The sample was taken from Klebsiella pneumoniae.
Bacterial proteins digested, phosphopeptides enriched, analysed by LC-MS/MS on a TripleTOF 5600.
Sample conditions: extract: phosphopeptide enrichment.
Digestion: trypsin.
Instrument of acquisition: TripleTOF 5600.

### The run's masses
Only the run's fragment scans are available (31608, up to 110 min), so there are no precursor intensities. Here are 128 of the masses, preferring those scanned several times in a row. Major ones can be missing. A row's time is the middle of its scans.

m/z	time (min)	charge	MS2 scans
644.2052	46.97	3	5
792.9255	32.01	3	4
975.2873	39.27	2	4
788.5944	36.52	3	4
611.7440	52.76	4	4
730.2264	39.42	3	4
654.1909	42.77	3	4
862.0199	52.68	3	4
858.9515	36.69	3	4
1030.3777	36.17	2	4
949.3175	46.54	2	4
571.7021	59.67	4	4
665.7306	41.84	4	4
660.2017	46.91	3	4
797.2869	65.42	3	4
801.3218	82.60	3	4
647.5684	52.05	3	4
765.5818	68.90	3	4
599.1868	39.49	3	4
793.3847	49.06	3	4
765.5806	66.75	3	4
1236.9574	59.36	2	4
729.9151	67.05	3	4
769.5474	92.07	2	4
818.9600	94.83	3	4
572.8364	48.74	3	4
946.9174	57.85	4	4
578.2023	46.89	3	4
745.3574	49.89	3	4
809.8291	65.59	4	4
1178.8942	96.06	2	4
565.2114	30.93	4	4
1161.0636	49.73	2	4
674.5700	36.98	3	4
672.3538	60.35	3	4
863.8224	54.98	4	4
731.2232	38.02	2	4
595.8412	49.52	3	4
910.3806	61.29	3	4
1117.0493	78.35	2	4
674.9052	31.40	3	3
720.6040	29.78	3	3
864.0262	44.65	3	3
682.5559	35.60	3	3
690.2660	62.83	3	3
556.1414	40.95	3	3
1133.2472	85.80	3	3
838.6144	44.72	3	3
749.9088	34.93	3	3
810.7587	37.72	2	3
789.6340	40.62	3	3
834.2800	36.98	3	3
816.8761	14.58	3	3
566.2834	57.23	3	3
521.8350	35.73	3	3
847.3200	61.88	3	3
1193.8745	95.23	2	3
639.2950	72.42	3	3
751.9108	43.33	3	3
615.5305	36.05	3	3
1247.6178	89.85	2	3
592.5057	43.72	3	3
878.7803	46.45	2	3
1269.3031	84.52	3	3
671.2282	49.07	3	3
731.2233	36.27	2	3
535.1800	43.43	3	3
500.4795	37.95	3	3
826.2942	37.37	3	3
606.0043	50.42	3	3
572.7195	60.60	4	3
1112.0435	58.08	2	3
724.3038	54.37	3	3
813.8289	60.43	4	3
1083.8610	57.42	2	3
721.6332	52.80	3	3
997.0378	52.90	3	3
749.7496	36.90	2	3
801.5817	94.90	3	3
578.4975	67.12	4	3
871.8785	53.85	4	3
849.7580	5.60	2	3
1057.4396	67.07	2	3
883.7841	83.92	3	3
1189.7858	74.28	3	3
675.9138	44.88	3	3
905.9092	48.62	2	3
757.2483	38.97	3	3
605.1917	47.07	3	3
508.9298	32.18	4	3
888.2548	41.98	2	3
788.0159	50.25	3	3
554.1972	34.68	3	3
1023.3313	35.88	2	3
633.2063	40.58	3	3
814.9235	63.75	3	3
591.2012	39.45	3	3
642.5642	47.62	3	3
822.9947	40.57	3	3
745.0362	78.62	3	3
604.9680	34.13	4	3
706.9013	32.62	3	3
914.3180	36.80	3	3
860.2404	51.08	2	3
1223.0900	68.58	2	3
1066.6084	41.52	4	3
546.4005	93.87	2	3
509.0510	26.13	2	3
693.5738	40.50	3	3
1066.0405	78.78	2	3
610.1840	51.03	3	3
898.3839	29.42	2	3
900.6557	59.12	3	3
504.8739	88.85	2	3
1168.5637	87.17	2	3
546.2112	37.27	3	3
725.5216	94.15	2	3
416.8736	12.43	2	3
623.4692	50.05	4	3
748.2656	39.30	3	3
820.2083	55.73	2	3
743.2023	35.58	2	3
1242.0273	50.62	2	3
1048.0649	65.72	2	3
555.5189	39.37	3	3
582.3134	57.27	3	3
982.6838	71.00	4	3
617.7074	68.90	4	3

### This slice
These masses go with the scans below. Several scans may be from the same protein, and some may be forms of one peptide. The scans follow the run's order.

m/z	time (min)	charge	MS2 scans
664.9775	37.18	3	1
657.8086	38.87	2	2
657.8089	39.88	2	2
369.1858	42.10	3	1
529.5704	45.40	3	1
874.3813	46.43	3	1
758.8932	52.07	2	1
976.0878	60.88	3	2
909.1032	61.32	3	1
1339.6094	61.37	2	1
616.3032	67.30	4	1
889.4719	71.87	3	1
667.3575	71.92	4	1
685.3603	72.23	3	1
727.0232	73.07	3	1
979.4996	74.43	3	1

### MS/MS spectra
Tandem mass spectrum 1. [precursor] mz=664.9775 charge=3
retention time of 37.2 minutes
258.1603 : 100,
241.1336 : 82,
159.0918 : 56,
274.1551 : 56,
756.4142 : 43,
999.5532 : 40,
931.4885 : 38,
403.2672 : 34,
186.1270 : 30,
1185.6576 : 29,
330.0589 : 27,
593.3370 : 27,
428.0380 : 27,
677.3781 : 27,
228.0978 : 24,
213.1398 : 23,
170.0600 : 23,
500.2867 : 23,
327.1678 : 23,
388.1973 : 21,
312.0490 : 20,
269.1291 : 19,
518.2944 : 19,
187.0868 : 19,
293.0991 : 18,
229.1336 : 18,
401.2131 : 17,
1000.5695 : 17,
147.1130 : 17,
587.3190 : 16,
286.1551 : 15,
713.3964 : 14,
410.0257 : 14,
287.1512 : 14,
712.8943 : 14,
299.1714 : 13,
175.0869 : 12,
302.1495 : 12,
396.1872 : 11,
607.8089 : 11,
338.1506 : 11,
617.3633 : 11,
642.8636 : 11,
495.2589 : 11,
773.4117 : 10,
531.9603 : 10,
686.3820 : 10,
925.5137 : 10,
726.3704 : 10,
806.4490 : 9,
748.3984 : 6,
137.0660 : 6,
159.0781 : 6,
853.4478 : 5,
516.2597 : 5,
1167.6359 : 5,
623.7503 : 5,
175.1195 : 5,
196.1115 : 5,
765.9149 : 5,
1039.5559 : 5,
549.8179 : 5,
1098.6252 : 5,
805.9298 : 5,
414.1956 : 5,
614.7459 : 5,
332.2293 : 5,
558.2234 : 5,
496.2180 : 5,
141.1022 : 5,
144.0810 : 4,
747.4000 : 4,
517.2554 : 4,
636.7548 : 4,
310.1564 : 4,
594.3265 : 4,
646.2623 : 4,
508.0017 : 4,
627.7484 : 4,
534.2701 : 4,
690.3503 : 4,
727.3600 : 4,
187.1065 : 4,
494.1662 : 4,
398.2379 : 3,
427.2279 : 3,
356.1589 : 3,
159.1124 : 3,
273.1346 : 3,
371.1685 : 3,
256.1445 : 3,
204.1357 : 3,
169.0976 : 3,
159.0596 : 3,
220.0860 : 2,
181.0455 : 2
Explained peaks: 258.1603 [a2], 159.0918 [imm W], 999.5532 [y10-H3PO4], 403.2672 [y4], 1185.6576 [y12-H3PO4], 593.3370 [y12-H3PO4 2+], 500.2867 [y5-H2O], 518.2944 [y5], 147.1130 [y1], 286.1551 [b2], 617.3633 [y6], 642.8636 [y13-H3PO4 2+], 726.3704 [y14-H3PO4 2+], 549.8179 [y11-H3PO4 2+], 1098.6252 [y11-H3PO4], 332.2293 [y3]
Putative peptide: WVSAS[+79.9663]VSVGS[+79.9663]QKVDAGKK (tentative); WVS[+79.9663]ASVSVGS[+79.9663]QKVDAGKK (tentative)
Localization is not certain.
From: TerY1 (H6U1V7)

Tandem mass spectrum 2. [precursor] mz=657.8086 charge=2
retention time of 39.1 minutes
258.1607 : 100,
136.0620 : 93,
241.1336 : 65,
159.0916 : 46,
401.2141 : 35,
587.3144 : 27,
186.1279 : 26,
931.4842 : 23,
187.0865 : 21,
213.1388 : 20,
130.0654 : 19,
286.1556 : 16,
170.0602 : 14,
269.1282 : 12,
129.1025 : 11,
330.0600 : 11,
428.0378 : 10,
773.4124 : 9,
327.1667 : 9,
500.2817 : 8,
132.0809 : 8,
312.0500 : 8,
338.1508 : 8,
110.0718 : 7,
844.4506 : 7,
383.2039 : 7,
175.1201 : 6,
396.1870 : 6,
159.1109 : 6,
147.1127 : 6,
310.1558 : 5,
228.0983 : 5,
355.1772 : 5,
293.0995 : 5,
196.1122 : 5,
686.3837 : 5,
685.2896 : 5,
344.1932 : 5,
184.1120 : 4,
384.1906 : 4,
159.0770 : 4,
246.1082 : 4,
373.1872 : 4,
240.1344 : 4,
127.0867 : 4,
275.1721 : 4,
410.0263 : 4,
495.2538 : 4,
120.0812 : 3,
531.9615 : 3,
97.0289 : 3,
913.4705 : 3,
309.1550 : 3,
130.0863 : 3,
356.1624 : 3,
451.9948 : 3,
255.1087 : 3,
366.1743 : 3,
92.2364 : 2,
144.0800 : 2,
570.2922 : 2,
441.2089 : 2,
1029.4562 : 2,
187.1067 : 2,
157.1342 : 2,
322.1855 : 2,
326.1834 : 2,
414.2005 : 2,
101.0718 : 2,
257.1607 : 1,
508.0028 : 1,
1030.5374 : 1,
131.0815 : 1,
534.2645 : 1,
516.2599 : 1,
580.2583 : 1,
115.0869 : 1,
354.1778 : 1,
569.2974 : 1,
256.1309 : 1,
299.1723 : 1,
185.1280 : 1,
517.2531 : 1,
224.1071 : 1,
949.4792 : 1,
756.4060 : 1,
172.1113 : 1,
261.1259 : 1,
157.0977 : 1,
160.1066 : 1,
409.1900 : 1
Explained peaks: 258.1607 [a2], 159.0916 [imm W], 401.2141 [y4-H3PO4], 587.3144 [y6-H3PO4], 931.4842 [y10-H3PO4], 286.1556 [b2], 129.1025 [y1-H2O], 773.4124 [y8-H3PO4], 500.2817 [y5-H3PO4], 844.4506 [y9-H3PO4], 147.1127 [y1], 228.0983 [internal SAS-H2O], 355.1772 [b3-H2O], 686.3837 [y7-H3PO4], 685.2896 [y6], 344.1932 [y3-H3PO4], 246.1082 [internal SAS], 373.1872 [b3], 275.1721 [y2], 130.0863 [y1-NH3], 1029.4562 [y10], 101.0718 [imm Q], 257.1607 [y2-H2O], 1030.5374 [y11-H3PO4], 580.2583 [y5-H2O]
Putative peptide: WVSASVSVGS[+79.9663]QK (firm)
From: TerY1 (H6U1V7)

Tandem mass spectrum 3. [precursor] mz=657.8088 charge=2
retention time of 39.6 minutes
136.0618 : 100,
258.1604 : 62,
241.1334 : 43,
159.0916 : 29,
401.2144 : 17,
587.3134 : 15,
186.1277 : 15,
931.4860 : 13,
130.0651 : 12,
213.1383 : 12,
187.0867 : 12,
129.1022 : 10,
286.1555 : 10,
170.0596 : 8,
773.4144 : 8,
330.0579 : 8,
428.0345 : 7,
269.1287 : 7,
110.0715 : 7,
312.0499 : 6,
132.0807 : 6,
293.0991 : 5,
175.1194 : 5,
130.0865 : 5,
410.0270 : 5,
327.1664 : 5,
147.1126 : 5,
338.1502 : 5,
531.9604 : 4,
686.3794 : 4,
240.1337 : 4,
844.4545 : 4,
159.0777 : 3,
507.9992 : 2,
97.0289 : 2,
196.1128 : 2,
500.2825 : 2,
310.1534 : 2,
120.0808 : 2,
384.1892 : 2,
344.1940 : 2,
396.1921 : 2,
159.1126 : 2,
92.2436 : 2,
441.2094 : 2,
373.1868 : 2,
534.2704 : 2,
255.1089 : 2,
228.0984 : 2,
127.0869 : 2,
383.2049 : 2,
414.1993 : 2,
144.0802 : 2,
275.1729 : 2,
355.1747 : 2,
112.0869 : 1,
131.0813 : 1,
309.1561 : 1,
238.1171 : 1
The same precursor as scan 2. Shared peaks include scan 2's b2, b3, y1 and y2.
Explained peaks: 258.1604 [a2], 159.0916 [imm W], 401.2144 [y4-H3PO4], 587.3134 [y6-H3PO4], 931.4860 [y10-H3PO4], 129.1022 [y1-H2O], 286.1555 [b2], 773.4144 [y8-H3PO4], 130.0865 [y1-NH3], 147.1126 [y1], 686.3794 [y7-H3PO4], 844.4545 [y9-H3PO4], 500.2825 [y5-H3PO4], 344.1940 [y3-H3PO4], 373.1868 [b3], 275.1729 [y2], 355.1747 [b3-H2O]
Putative peptide: WVSASVSVGS[+79.9663]QK (firm)
From: TerY1 (H6U1V7)

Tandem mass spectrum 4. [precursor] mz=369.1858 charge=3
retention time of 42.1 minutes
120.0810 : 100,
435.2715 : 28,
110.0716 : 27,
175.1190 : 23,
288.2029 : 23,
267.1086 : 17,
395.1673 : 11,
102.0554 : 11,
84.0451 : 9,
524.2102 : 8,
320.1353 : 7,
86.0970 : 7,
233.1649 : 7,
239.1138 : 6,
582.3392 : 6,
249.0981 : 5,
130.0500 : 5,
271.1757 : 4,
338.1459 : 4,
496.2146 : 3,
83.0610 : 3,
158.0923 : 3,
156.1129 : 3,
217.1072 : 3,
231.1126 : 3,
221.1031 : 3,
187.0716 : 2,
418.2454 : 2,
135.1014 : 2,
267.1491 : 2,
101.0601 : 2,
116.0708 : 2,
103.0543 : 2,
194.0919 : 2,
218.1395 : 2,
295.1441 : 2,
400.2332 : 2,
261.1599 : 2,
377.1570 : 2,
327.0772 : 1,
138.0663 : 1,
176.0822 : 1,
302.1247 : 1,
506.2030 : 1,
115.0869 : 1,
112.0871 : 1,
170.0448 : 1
Explained peaks: 120.0810 [imm F], 435.2715 [y3], 110.0716 [imm H], 175.1190 [y1], 288.2029 [y2], 267.1086 [b2], 395.1673 [b4], 102.0554 [imm E], 84.0451 [imm E-H2O], 524.2102 [b5], 320.1353 [b3-H2O], 86.0970 [imm L/I], 233.1649 [internal FI-CO], 239.1138 [a2], 582.3392 [y4], 249.0981 [b2-H2O], 271.1757 [y2-NH3], 338.1459 [b3], 496.2146 [a5], 158.0923 [y1-NH3], 187.0716 [internal GE], 418.2454 [y3-NH3], 267.1491 [internal FF-CO], 218.1395 [y3 2+], 295.1441 [internal FF], 261.1599 [internal FI], 377.1570 [b4-H2O], 506.2030 [b5-H2O], 112.0871 [imm R-NH3]
Putative peptide: HEAGEFFIR (firm)
From: Outer membrane protein W (ompW, A0A377W2I9)

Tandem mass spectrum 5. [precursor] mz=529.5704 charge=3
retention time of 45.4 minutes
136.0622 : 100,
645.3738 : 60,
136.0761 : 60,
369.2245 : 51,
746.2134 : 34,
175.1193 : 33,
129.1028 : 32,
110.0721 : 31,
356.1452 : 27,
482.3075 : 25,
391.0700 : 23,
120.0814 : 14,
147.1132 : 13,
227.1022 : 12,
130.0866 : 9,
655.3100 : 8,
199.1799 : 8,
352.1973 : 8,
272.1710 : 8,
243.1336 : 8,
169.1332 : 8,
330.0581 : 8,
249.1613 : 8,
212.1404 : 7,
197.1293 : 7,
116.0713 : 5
Explained peaks: 645.3738 [y5], 136.0761 [imm Y], 369.2245 [y3], 746.2134 [b5], 175.1193 [y1], 356.1452 [internal PEE], 482.3075 [y4], 391.0700 [b2], 227.1022 [internal PE], 352.1973 [y3-NH3], 272.1710 [y2], 169.1332 [internal PV-CO], 197.1293 [internal PV]
Putative peptide: M[+15.9949]Y[+79.9663]PEEPVYLPPR (firm)
From: NADH-quinone oxidoreductase subunit I (nuoI, A0A5C2LJ24)

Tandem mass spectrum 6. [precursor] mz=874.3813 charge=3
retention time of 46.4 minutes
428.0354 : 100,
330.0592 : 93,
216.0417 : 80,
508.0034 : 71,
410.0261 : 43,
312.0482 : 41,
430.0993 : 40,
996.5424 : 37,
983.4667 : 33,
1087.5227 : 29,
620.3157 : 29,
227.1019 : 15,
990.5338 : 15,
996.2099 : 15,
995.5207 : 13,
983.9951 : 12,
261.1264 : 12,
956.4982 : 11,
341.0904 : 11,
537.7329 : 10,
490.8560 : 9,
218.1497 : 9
Explained peaks: 216.0417 [imm Y(ph)], 430.0993 [b3], 983.4667 [y18 2+], 1087.5227 [y10], 218.1497 [y2]
Putative peptide: ADY[+79.9663]PEPDSLISEHPTEQEAVDAK (tentative)
From: Protein YaiA (yaiA, A0A378ATN1), if the peptide is right

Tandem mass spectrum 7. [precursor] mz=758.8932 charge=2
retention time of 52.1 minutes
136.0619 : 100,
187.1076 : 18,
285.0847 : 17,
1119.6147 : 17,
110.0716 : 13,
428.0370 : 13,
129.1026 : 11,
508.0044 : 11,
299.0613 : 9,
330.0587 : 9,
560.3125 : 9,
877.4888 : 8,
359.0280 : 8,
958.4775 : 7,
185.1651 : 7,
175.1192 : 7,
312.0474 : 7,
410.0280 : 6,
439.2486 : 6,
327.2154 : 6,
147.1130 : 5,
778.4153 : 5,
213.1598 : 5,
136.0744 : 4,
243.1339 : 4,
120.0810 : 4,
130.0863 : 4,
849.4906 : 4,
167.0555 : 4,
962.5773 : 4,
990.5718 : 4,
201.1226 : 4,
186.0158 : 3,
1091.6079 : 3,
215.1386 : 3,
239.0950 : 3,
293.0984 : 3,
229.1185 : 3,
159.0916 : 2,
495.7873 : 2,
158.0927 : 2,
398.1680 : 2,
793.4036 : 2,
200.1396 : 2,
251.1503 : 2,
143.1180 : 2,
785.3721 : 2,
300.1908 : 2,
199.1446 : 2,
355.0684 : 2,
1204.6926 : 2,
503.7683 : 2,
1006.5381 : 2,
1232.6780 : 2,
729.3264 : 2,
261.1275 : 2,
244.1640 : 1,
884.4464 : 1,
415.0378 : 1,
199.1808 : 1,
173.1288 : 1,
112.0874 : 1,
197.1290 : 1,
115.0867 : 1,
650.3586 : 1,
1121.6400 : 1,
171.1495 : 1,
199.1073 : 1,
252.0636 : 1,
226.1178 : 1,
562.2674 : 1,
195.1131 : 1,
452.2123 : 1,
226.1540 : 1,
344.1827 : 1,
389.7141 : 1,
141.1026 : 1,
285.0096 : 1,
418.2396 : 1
Explained peaks: 187.1076 [y2-H3PO4], 285.0847 [y2], 1119.6147 [b10], 560.3125 [b10 2+], 877.4888 [b8], 439.2486 [b8 2+], 327.2154 [b3], 778.4153 [b7], 849.4906 [a8], 962.5773 [a9], 990.5718 [b9], 186.0158 [y1], 495.7873 [b9 2+], 398.1680 [y3], 143.1180 [a2], 300.1908 [y3-H3PO4], 112.0874 [imm R-NH3], 650.3586 [b6], 452.2123 [internal PPEQ], 389.7141 [b7 2+]
Putative peptide: IGRPPEQVLEIVS[+79.9663] (firm)
From: Arsenate reductase (yfgD, A0ABD7NNQ5)

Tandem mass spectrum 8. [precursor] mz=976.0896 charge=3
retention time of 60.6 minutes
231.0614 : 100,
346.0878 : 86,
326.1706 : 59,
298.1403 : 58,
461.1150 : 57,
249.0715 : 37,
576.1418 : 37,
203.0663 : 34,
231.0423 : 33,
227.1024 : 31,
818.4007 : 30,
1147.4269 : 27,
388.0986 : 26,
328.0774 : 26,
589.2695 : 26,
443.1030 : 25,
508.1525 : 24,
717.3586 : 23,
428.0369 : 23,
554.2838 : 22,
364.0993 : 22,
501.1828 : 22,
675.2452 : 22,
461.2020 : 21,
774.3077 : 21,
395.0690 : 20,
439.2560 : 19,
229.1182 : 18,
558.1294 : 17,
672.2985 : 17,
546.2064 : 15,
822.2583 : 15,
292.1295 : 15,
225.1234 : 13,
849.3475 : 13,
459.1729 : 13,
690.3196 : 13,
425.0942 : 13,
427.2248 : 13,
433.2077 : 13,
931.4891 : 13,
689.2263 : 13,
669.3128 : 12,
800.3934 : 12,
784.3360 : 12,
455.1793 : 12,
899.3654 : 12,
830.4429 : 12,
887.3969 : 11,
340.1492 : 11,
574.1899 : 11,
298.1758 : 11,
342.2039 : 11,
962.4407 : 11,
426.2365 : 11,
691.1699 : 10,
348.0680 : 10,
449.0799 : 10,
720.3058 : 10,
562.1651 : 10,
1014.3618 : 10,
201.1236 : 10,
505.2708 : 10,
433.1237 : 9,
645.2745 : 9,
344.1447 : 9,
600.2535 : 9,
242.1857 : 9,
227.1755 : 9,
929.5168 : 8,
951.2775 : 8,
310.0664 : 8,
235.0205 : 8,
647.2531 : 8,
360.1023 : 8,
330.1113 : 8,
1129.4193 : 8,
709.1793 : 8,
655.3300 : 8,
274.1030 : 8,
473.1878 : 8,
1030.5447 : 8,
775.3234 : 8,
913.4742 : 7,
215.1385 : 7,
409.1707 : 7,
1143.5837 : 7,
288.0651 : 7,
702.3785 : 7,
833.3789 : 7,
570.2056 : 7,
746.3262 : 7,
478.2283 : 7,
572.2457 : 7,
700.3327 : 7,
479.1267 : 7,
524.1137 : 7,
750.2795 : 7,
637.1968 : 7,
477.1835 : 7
Explained peaks: 231.0614 [y2-H2O], 346.0878 [y3-H2O], 326.1706 [internal PVE], 298.1403 [internal PEA], 461.1150 [y4-H2O], 249.0715 [y2], 576.1418 [y5-H2O], 1147.4269 [y10], 554.2838 [internal PVELD], 364.0993 [y3], 461.2020 [internal PEAY], 439.2560 [internal PVEL], 822.2583 [y7], 849.3475 [b5], 459.1729 [internal LDDD], 669.3128 [internal PVELDD], 298.1758 [internal TPV], 342.2039 [internal DLL], 962.4407 [b6], 426.2365 [internal KPEA], 691.1699 [y6-H2O], 344.1447 [internal LDD], 1129.4193 [y10-H2O], 709.1793 [y6], 473.1878 [internal ELDD], 479.1267 [y4], 524.1137 [b2], 750.2795 [b4], 637.1968 [b3]
Putative peptide: C[+305.0682]DLLVLKPEAYQTPVELDDDDDD (good)
From: Universal stress protein E (CRN12_16360, A0A6B2EWM9)

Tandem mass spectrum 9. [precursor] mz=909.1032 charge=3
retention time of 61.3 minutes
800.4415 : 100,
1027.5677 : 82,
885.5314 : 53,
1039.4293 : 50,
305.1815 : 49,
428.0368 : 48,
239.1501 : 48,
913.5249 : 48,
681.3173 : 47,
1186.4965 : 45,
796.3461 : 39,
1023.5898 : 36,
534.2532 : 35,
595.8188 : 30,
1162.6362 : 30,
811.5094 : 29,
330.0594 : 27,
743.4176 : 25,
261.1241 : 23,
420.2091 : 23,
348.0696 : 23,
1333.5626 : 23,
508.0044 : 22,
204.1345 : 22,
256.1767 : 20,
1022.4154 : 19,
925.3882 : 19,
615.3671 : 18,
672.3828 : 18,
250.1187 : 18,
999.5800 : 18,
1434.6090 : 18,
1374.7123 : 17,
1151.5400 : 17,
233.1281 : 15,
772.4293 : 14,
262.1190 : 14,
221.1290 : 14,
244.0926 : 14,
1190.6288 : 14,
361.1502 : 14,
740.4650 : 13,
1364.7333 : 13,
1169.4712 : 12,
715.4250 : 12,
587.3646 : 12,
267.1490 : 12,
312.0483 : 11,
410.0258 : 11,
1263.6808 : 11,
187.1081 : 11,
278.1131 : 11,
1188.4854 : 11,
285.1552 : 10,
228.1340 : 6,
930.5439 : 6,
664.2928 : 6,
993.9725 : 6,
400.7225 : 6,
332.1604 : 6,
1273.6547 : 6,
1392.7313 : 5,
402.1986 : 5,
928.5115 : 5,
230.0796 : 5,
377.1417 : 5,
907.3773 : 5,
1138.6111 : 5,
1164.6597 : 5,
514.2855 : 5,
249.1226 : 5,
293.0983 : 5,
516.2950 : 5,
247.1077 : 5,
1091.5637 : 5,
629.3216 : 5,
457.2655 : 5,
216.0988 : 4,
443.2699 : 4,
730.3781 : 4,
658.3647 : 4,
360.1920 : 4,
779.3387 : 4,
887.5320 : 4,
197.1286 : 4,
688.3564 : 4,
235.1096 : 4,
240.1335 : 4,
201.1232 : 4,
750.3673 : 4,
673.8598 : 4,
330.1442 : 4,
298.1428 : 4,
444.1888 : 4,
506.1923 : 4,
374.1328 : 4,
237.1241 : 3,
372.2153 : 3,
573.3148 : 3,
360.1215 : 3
Explained peaks: 800.4415 [b8], 1027.5677 [b10], 885.5314 [a9], 1039.4293 [y9], 305.1815 [y3], 239.1501 [b2-NH3], 913.5249 [b9], 681.3173 [y6], 1186.4965 [y10], 796.3461 [y7], 534.2532 [y5], 595.8188 [b11 2+], 1162.6362 [a11], 743.4176 [b7], 261.1241 [internal PY], 420.2091 [y4], 1333.5626 [y11], 204.1345 [y2], 256.1767 [b2], 1022.4154 [y9-NH3], 925.3882 [y8], 615.3671 [b5], 672.3828 [b6], 250.1187 [internal NY-CO], 1434.6090 [y12], 1374.7123 [b13-H2O], 233.1281 [internal PY-CO], 262.1190 [internal FN], 221.1290 [internal TF-CO], 244.0926 [internal NE], 1190.6288 [b11], 1364.7333 [a13], 1169.4712 [y10-NH3], 715.4250 [a7], 587.3646 [a5], 187.1081 [y2-NH3], 278.1131 [internal NY], 285.1552 [internal GIN], 228.1340 [internal IN], 664.2928 [y6-NH3], 400.7225 [b8 2+], 332.1604 [y6-H2O 2+], 1273.6547 [b12-H2O], 1392.7313 [b13], 402.1986 [y4-H2O], 907.3773 [y8-H2O], 514.2855 [b10 2+], 249.1226 [internal TF], 516.2950 [b4], 457.2655 [b9 2+], 216.0988 [internal NE-CO], 360.1920 [internal PYV], 688.3564 [b13-NH3 2+], 372.2153 [b7 2+]
Putative peptide: VRPYVGAGINYTTFFNEDFNDTGK (firm)
From: Outer membrane protein W (ompW, A0A377W2I9)

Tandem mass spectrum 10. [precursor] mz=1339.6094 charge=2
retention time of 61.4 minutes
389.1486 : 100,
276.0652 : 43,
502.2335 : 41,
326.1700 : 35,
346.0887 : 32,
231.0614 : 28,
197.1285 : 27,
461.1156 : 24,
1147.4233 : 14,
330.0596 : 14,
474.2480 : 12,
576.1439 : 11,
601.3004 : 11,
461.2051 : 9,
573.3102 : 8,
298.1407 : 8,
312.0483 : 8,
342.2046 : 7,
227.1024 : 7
Against scan 8, this peptide measures about 248.04 Da lighter. The peaks in common include that scan's y10. Shifted by that mass: scan 8's b2 to 276.0652, b3 to 389.1486, b4 to 502.2335, b5 to 601.3004.
Explained peaks: 389.1486 [b3], 276.0652 [b2], 502.2335 [b4], 326.1700 [internal PVE], 346.0887 [y3-H2O], 231.0614 [y2-H2O], 197.1285 [internal PV], 461.1156 [y4-H2O], 1147.4233 [y10], 576.1439 [y5-H2O], 601.3004 [b5], 461.2051 [internal PEAY], 573.3102 [a5], 298.1407 [internal PEA], 342.2046 [internal DLL], 227.1024 [internal PE]
Putative peptide: C[+57.0215]DLLVLKPEAYQTPVELDDDDDD (tentative)
From: Universal stress protein E (CRN12_16360, A0A6B2EWM9), if the peptide is right

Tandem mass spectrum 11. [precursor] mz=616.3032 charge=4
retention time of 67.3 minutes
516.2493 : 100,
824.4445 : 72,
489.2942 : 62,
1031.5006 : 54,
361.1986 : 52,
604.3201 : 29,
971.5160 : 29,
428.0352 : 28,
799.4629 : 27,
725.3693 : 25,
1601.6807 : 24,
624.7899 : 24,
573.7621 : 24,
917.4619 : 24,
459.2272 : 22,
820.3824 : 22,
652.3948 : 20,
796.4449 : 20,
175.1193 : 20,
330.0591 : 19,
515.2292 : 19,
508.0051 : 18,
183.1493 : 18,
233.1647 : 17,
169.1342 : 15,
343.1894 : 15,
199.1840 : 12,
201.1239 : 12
Explained peaks: 516.2493 [y9 2+], 824.4445 [b7], 489.2942 [y3], 1031.5006 [y9], 604.3201 [y4], 971.5160 [b8], 725.3693 [b6], 573.7621 [y10 2+], 917.4619 [y7], 459.2272 [y7 2+], 820.3824 [y6], 796.4449 [a7], 515.2292 [b4], 343.1894 [internal WR]
Putative peptide: GDWRPLVFLMTDGGPTDDWRK (firm)
From: TerY1 (H6U1V7)

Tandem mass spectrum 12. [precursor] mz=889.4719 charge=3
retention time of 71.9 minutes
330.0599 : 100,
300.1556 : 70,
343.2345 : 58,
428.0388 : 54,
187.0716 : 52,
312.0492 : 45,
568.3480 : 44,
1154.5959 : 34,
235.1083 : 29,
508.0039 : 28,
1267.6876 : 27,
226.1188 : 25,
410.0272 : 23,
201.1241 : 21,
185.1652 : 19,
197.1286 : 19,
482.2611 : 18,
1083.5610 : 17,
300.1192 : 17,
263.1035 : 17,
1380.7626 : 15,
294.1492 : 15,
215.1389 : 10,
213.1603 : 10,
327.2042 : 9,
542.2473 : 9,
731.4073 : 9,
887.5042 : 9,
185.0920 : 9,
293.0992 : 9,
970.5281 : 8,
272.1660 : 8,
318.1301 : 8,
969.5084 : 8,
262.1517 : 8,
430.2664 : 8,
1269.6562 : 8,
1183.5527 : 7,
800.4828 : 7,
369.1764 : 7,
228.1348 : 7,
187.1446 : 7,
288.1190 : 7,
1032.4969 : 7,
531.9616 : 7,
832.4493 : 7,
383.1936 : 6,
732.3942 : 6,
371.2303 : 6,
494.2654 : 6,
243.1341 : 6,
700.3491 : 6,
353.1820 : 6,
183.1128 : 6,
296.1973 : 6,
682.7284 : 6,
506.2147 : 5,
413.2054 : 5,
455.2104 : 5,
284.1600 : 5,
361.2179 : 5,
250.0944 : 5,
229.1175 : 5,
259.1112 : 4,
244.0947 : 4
Explained peaks: 300.1556 [b3], 343.2345 [y3], 187.0716 [b2], 568.3480 [y5], 1154.5959 [y10], 1267.6876 [y11], 482.2611 [b5-H2O], 1083.5610 [y9], 300.1192 [internal SET-H2O], 1380.7626 [y12], 731.4073 [y6], 318.1301 [internal SET], 969.5084 [y8], 832.4493 [y7]
Putative peptide: GELVTVSETLEQILANHTYPQPVK (good)
From: 33 kDa chaperonin (hslO, A0A6B2HY19)

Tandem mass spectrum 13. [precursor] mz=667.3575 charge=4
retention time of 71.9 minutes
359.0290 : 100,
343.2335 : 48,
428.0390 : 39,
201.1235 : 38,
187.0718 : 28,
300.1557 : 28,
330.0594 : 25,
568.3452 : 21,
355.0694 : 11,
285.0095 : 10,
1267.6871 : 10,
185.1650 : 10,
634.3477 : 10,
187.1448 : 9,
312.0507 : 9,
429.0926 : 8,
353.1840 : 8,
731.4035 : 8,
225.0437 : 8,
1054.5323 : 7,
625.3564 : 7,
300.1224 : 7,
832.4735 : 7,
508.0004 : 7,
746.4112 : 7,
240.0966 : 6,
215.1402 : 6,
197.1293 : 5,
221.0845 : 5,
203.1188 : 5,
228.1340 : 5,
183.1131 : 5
The same neutral mass as scan 12, at another charge and at about the same time. Shared peaks include scan 12's b2, b3, y3, y5, y6 and y11.
Explained peaks: 343.2335 [y3], 187.0718 [b2], 300.1557 [b3], 568.3452 [y5], 1267.6871 [y11], 634.3477 [y11 2+], 731.4035 [y6], 746.4112 [y13-NH3 2+]
Putative peptide: GELVTVSETLEQILANHTYPQPVK (good)
From: 33 kDa chaperonin (hslO, A0A6B2HY19)

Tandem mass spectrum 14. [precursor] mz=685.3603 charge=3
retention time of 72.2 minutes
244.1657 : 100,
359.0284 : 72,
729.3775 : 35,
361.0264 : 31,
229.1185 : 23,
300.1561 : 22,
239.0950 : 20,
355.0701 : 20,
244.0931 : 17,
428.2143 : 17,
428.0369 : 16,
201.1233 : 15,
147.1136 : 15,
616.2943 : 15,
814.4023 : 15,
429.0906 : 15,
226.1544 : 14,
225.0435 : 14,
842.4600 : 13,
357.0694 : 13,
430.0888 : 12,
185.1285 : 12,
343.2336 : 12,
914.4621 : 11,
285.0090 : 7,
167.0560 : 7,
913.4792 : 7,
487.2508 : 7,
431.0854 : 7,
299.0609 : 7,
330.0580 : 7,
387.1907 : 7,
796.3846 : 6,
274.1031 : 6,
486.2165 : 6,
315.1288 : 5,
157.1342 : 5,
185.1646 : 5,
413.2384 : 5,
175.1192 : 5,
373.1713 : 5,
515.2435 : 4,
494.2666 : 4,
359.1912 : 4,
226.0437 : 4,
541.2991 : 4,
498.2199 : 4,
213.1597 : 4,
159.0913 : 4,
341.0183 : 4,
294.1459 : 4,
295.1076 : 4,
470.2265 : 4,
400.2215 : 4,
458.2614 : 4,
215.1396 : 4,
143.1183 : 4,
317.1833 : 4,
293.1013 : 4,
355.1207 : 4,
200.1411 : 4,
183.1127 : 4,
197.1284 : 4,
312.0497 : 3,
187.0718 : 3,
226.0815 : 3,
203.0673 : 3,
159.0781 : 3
Explained peaks: 244.1657 [y2], 729.3775 [y6], 300.1561 [b3], 428.2143 [b4], 147.1136 [y1], 616.2943 [y5], 814.4023 [b8], 226.1544 [y2-H2O], 842.4600 [y7], 185.1285 [b2], 487.2508 [y4], 387.1907 [internal ISDA], 796.3846 [b8-H2O], 274.1031 [internal SDA], 486.2165 [internal LEQD], 315.1288 [internal ADQ], 157.1342 [a2], 413.2384 [internal LDAI], 373.1713 [internal SDAV], 359.1912 [y3], 541.2991 [b5], 470.2265 [y4-NH3], 400.2215 [a4]
Putative peptide: IADQISDAVLDAILEQDPK (firm)
From: S-adenosylmethionine synthase (metK, A6TDV1)

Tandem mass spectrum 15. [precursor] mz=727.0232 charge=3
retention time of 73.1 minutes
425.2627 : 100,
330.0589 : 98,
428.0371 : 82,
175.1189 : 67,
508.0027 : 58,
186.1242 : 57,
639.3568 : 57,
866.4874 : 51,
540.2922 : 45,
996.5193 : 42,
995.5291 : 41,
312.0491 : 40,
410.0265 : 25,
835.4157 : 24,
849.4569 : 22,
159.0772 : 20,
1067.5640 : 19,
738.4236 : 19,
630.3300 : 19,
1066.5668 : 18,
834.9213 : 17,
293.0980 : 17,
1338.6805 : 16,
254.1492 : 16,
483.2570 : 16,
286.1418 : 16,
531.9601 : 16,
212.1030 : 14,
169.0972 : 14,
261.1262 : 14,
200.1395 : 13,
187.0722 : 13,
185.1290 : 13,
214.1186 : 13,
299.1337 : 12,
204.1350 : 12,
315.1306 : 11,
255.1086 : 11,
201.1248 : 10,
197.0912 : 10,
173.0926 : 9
Explained peaks: 425.2627 [y3], 175.1189 [y1], 639.3568 [y5], 866.4874 [y7], 540.2922 [y4], 995.5291 [y8], 849.4569 [y7-NH3], 159.0772 [b2], 1067.5640 [y9 isotope], 738.4236 [y6], 630.3300 [b7-H3PO4], 1066.5668 [y9], 1338.6805 [y12], 254.1492 [b3-H2O], 483.2570 [b6-H3PO4], 173.0926 [internal TA]
Putative peptide: TGLS[+79.9663]AAFLGNTAEQVVDHLR (good); T[+79.9663]GLSAAFLGNTAEQVVDHLR (speculative)
Localization is not certain.
From: Universal stress protein E (CRN12_16360, A0A6B2EWM9)

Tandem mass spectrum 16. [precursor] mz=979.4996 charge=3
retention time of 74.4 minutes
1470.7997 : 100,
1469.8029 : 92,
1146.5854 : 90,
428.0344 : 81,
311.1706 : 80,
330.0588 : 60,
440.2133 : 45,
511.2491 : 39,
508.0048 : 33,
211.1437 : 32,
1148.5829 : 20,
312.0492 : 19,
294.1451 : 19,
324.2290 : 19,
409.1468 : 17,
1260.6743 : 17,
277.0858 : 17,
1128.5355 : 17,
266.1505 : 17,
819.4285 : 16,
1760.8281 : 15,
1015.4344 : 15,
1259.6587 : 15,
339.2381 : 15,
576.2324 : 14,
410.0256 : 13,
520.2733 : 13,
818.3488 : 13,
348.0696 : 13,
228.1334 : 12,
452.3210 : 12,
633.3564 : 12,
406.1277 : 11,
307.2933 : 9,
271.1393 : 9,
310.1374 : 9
Explained peaks: 1470.7997 [y13 isotope], 1469.8029 [y13], 1146.5854 [y10], 311.1706 [b3-H3PO4], 440.2133 [b4-H3PO4], 511.2491 [b5-H3PO4], 211.1437 [internal PI], 324.2290 [internal PIL], 409.1468 [b3], 277.0858 [internal M[+15.9949]E], 1128.5355 [b10-H3PO4], 819.4285 [y7], 1015.4344 [b9-H3PO4], 1259.6587 [y11], 339.2381 [internal IKP], 520.2733 [y5], 228.1334 [internal LN], 452.3210 [internal IIKP], 633.3564 [y6], 406.1277 [internal M[+15.9949]EE]
Putative peptide: S[+79.9663]LQEAVM[+15.9949]EEIIKPILPTEWLNASTK (good)
From: S-adenosylmethionine synthase (metK, A6TDV1)

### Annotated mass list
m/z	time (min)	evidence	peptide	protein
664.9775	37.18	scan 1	WVSAS[+79.9663]VSVGS[+79.9663]QKVDAGKK (site uncertain)	TerY1 (H6U1V7)
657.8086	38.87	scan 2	WVSASVSVGS[+79.9663]QK	TerY1 (H6U1V7)
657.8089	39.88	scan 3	WVSASVSVGS[+79.9663]QK	TerY1 (H6U1V7)
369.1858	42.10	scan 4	HEAGEFFIR	ompW
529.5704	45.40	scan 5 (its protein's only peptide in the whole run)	M[+15.9949]Y[+79.9663]PEEPVYLPPR	nuoI (rests on one peptide)
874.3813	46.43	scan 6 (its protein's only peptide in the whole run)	ADY[+79.9663]PEPDSLISEHPTEQEAVDAK (uncertain)	yaiA, if the peptide is right (rests on one peptide)
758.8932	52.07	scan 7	IGRPPEQVLEIVS[+79.9663]	yfgD
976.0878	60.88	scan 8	C[+305.0682]DLLVLKPEAYQTPVELDDDDDD	Universal stress protein E (A0A6B2EWM9)
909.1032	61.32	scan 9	VRPYVGAGINYTTFFNEDFNDTGK	ompW
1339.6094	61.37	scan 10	C[+57.0215]DLLVLKPEAYQTPVELDDDDDD (uncertain)	Universal stress protein E (A0A6B2EWM9), if the peptide is right
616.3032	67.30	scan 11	GDWRPLVFLMTDGGPTDDWRK	TerY1 (H6U1V7)
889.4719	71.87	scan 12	GELVTVSETLEQILANHTYPQPVK	hslO
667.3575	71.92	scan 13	GELVTVSETLEQILANHTYPQPVK	hslO
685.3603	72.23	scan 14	IADQISDAVLDAILEQDPK	metK
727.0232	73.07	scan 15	TGLS[+79.9663]AAFLGNTAEQVVDHLR (site uncertain)	Universal stress protein E (A0A6B2EWM9)
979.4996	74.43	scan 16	S[+79.9663]LQEAVM[+15.9949]EEIIKPILPTEWLNASTK	metK

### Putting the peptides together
- Scans 1, 2, 3 and 11: 3 peptides of TerY1 (H6U1V7). These scans cover residues 105-125 and 176-193 of its 212 residues.
- Scans 4 and 9: 2 peptides of Outer membrane protein W (ompW, A0A377W2I9). These scans cover residues 22-30 and 117-140 of its 255 residues.
- Scans 8 and 15: 2 peptides of Universal stress protein E (CRN12_16360, A0A6B2EWM9). These scans cover residues 274-316 of its 316 residues. Scan 10 may belong here too.
- Scans 14 and 16: 2 peptides of S-adenosylmethionine synthase (metK, A6TDV1). These scans cover residues 19-37 and 198-222 of its 384 residues.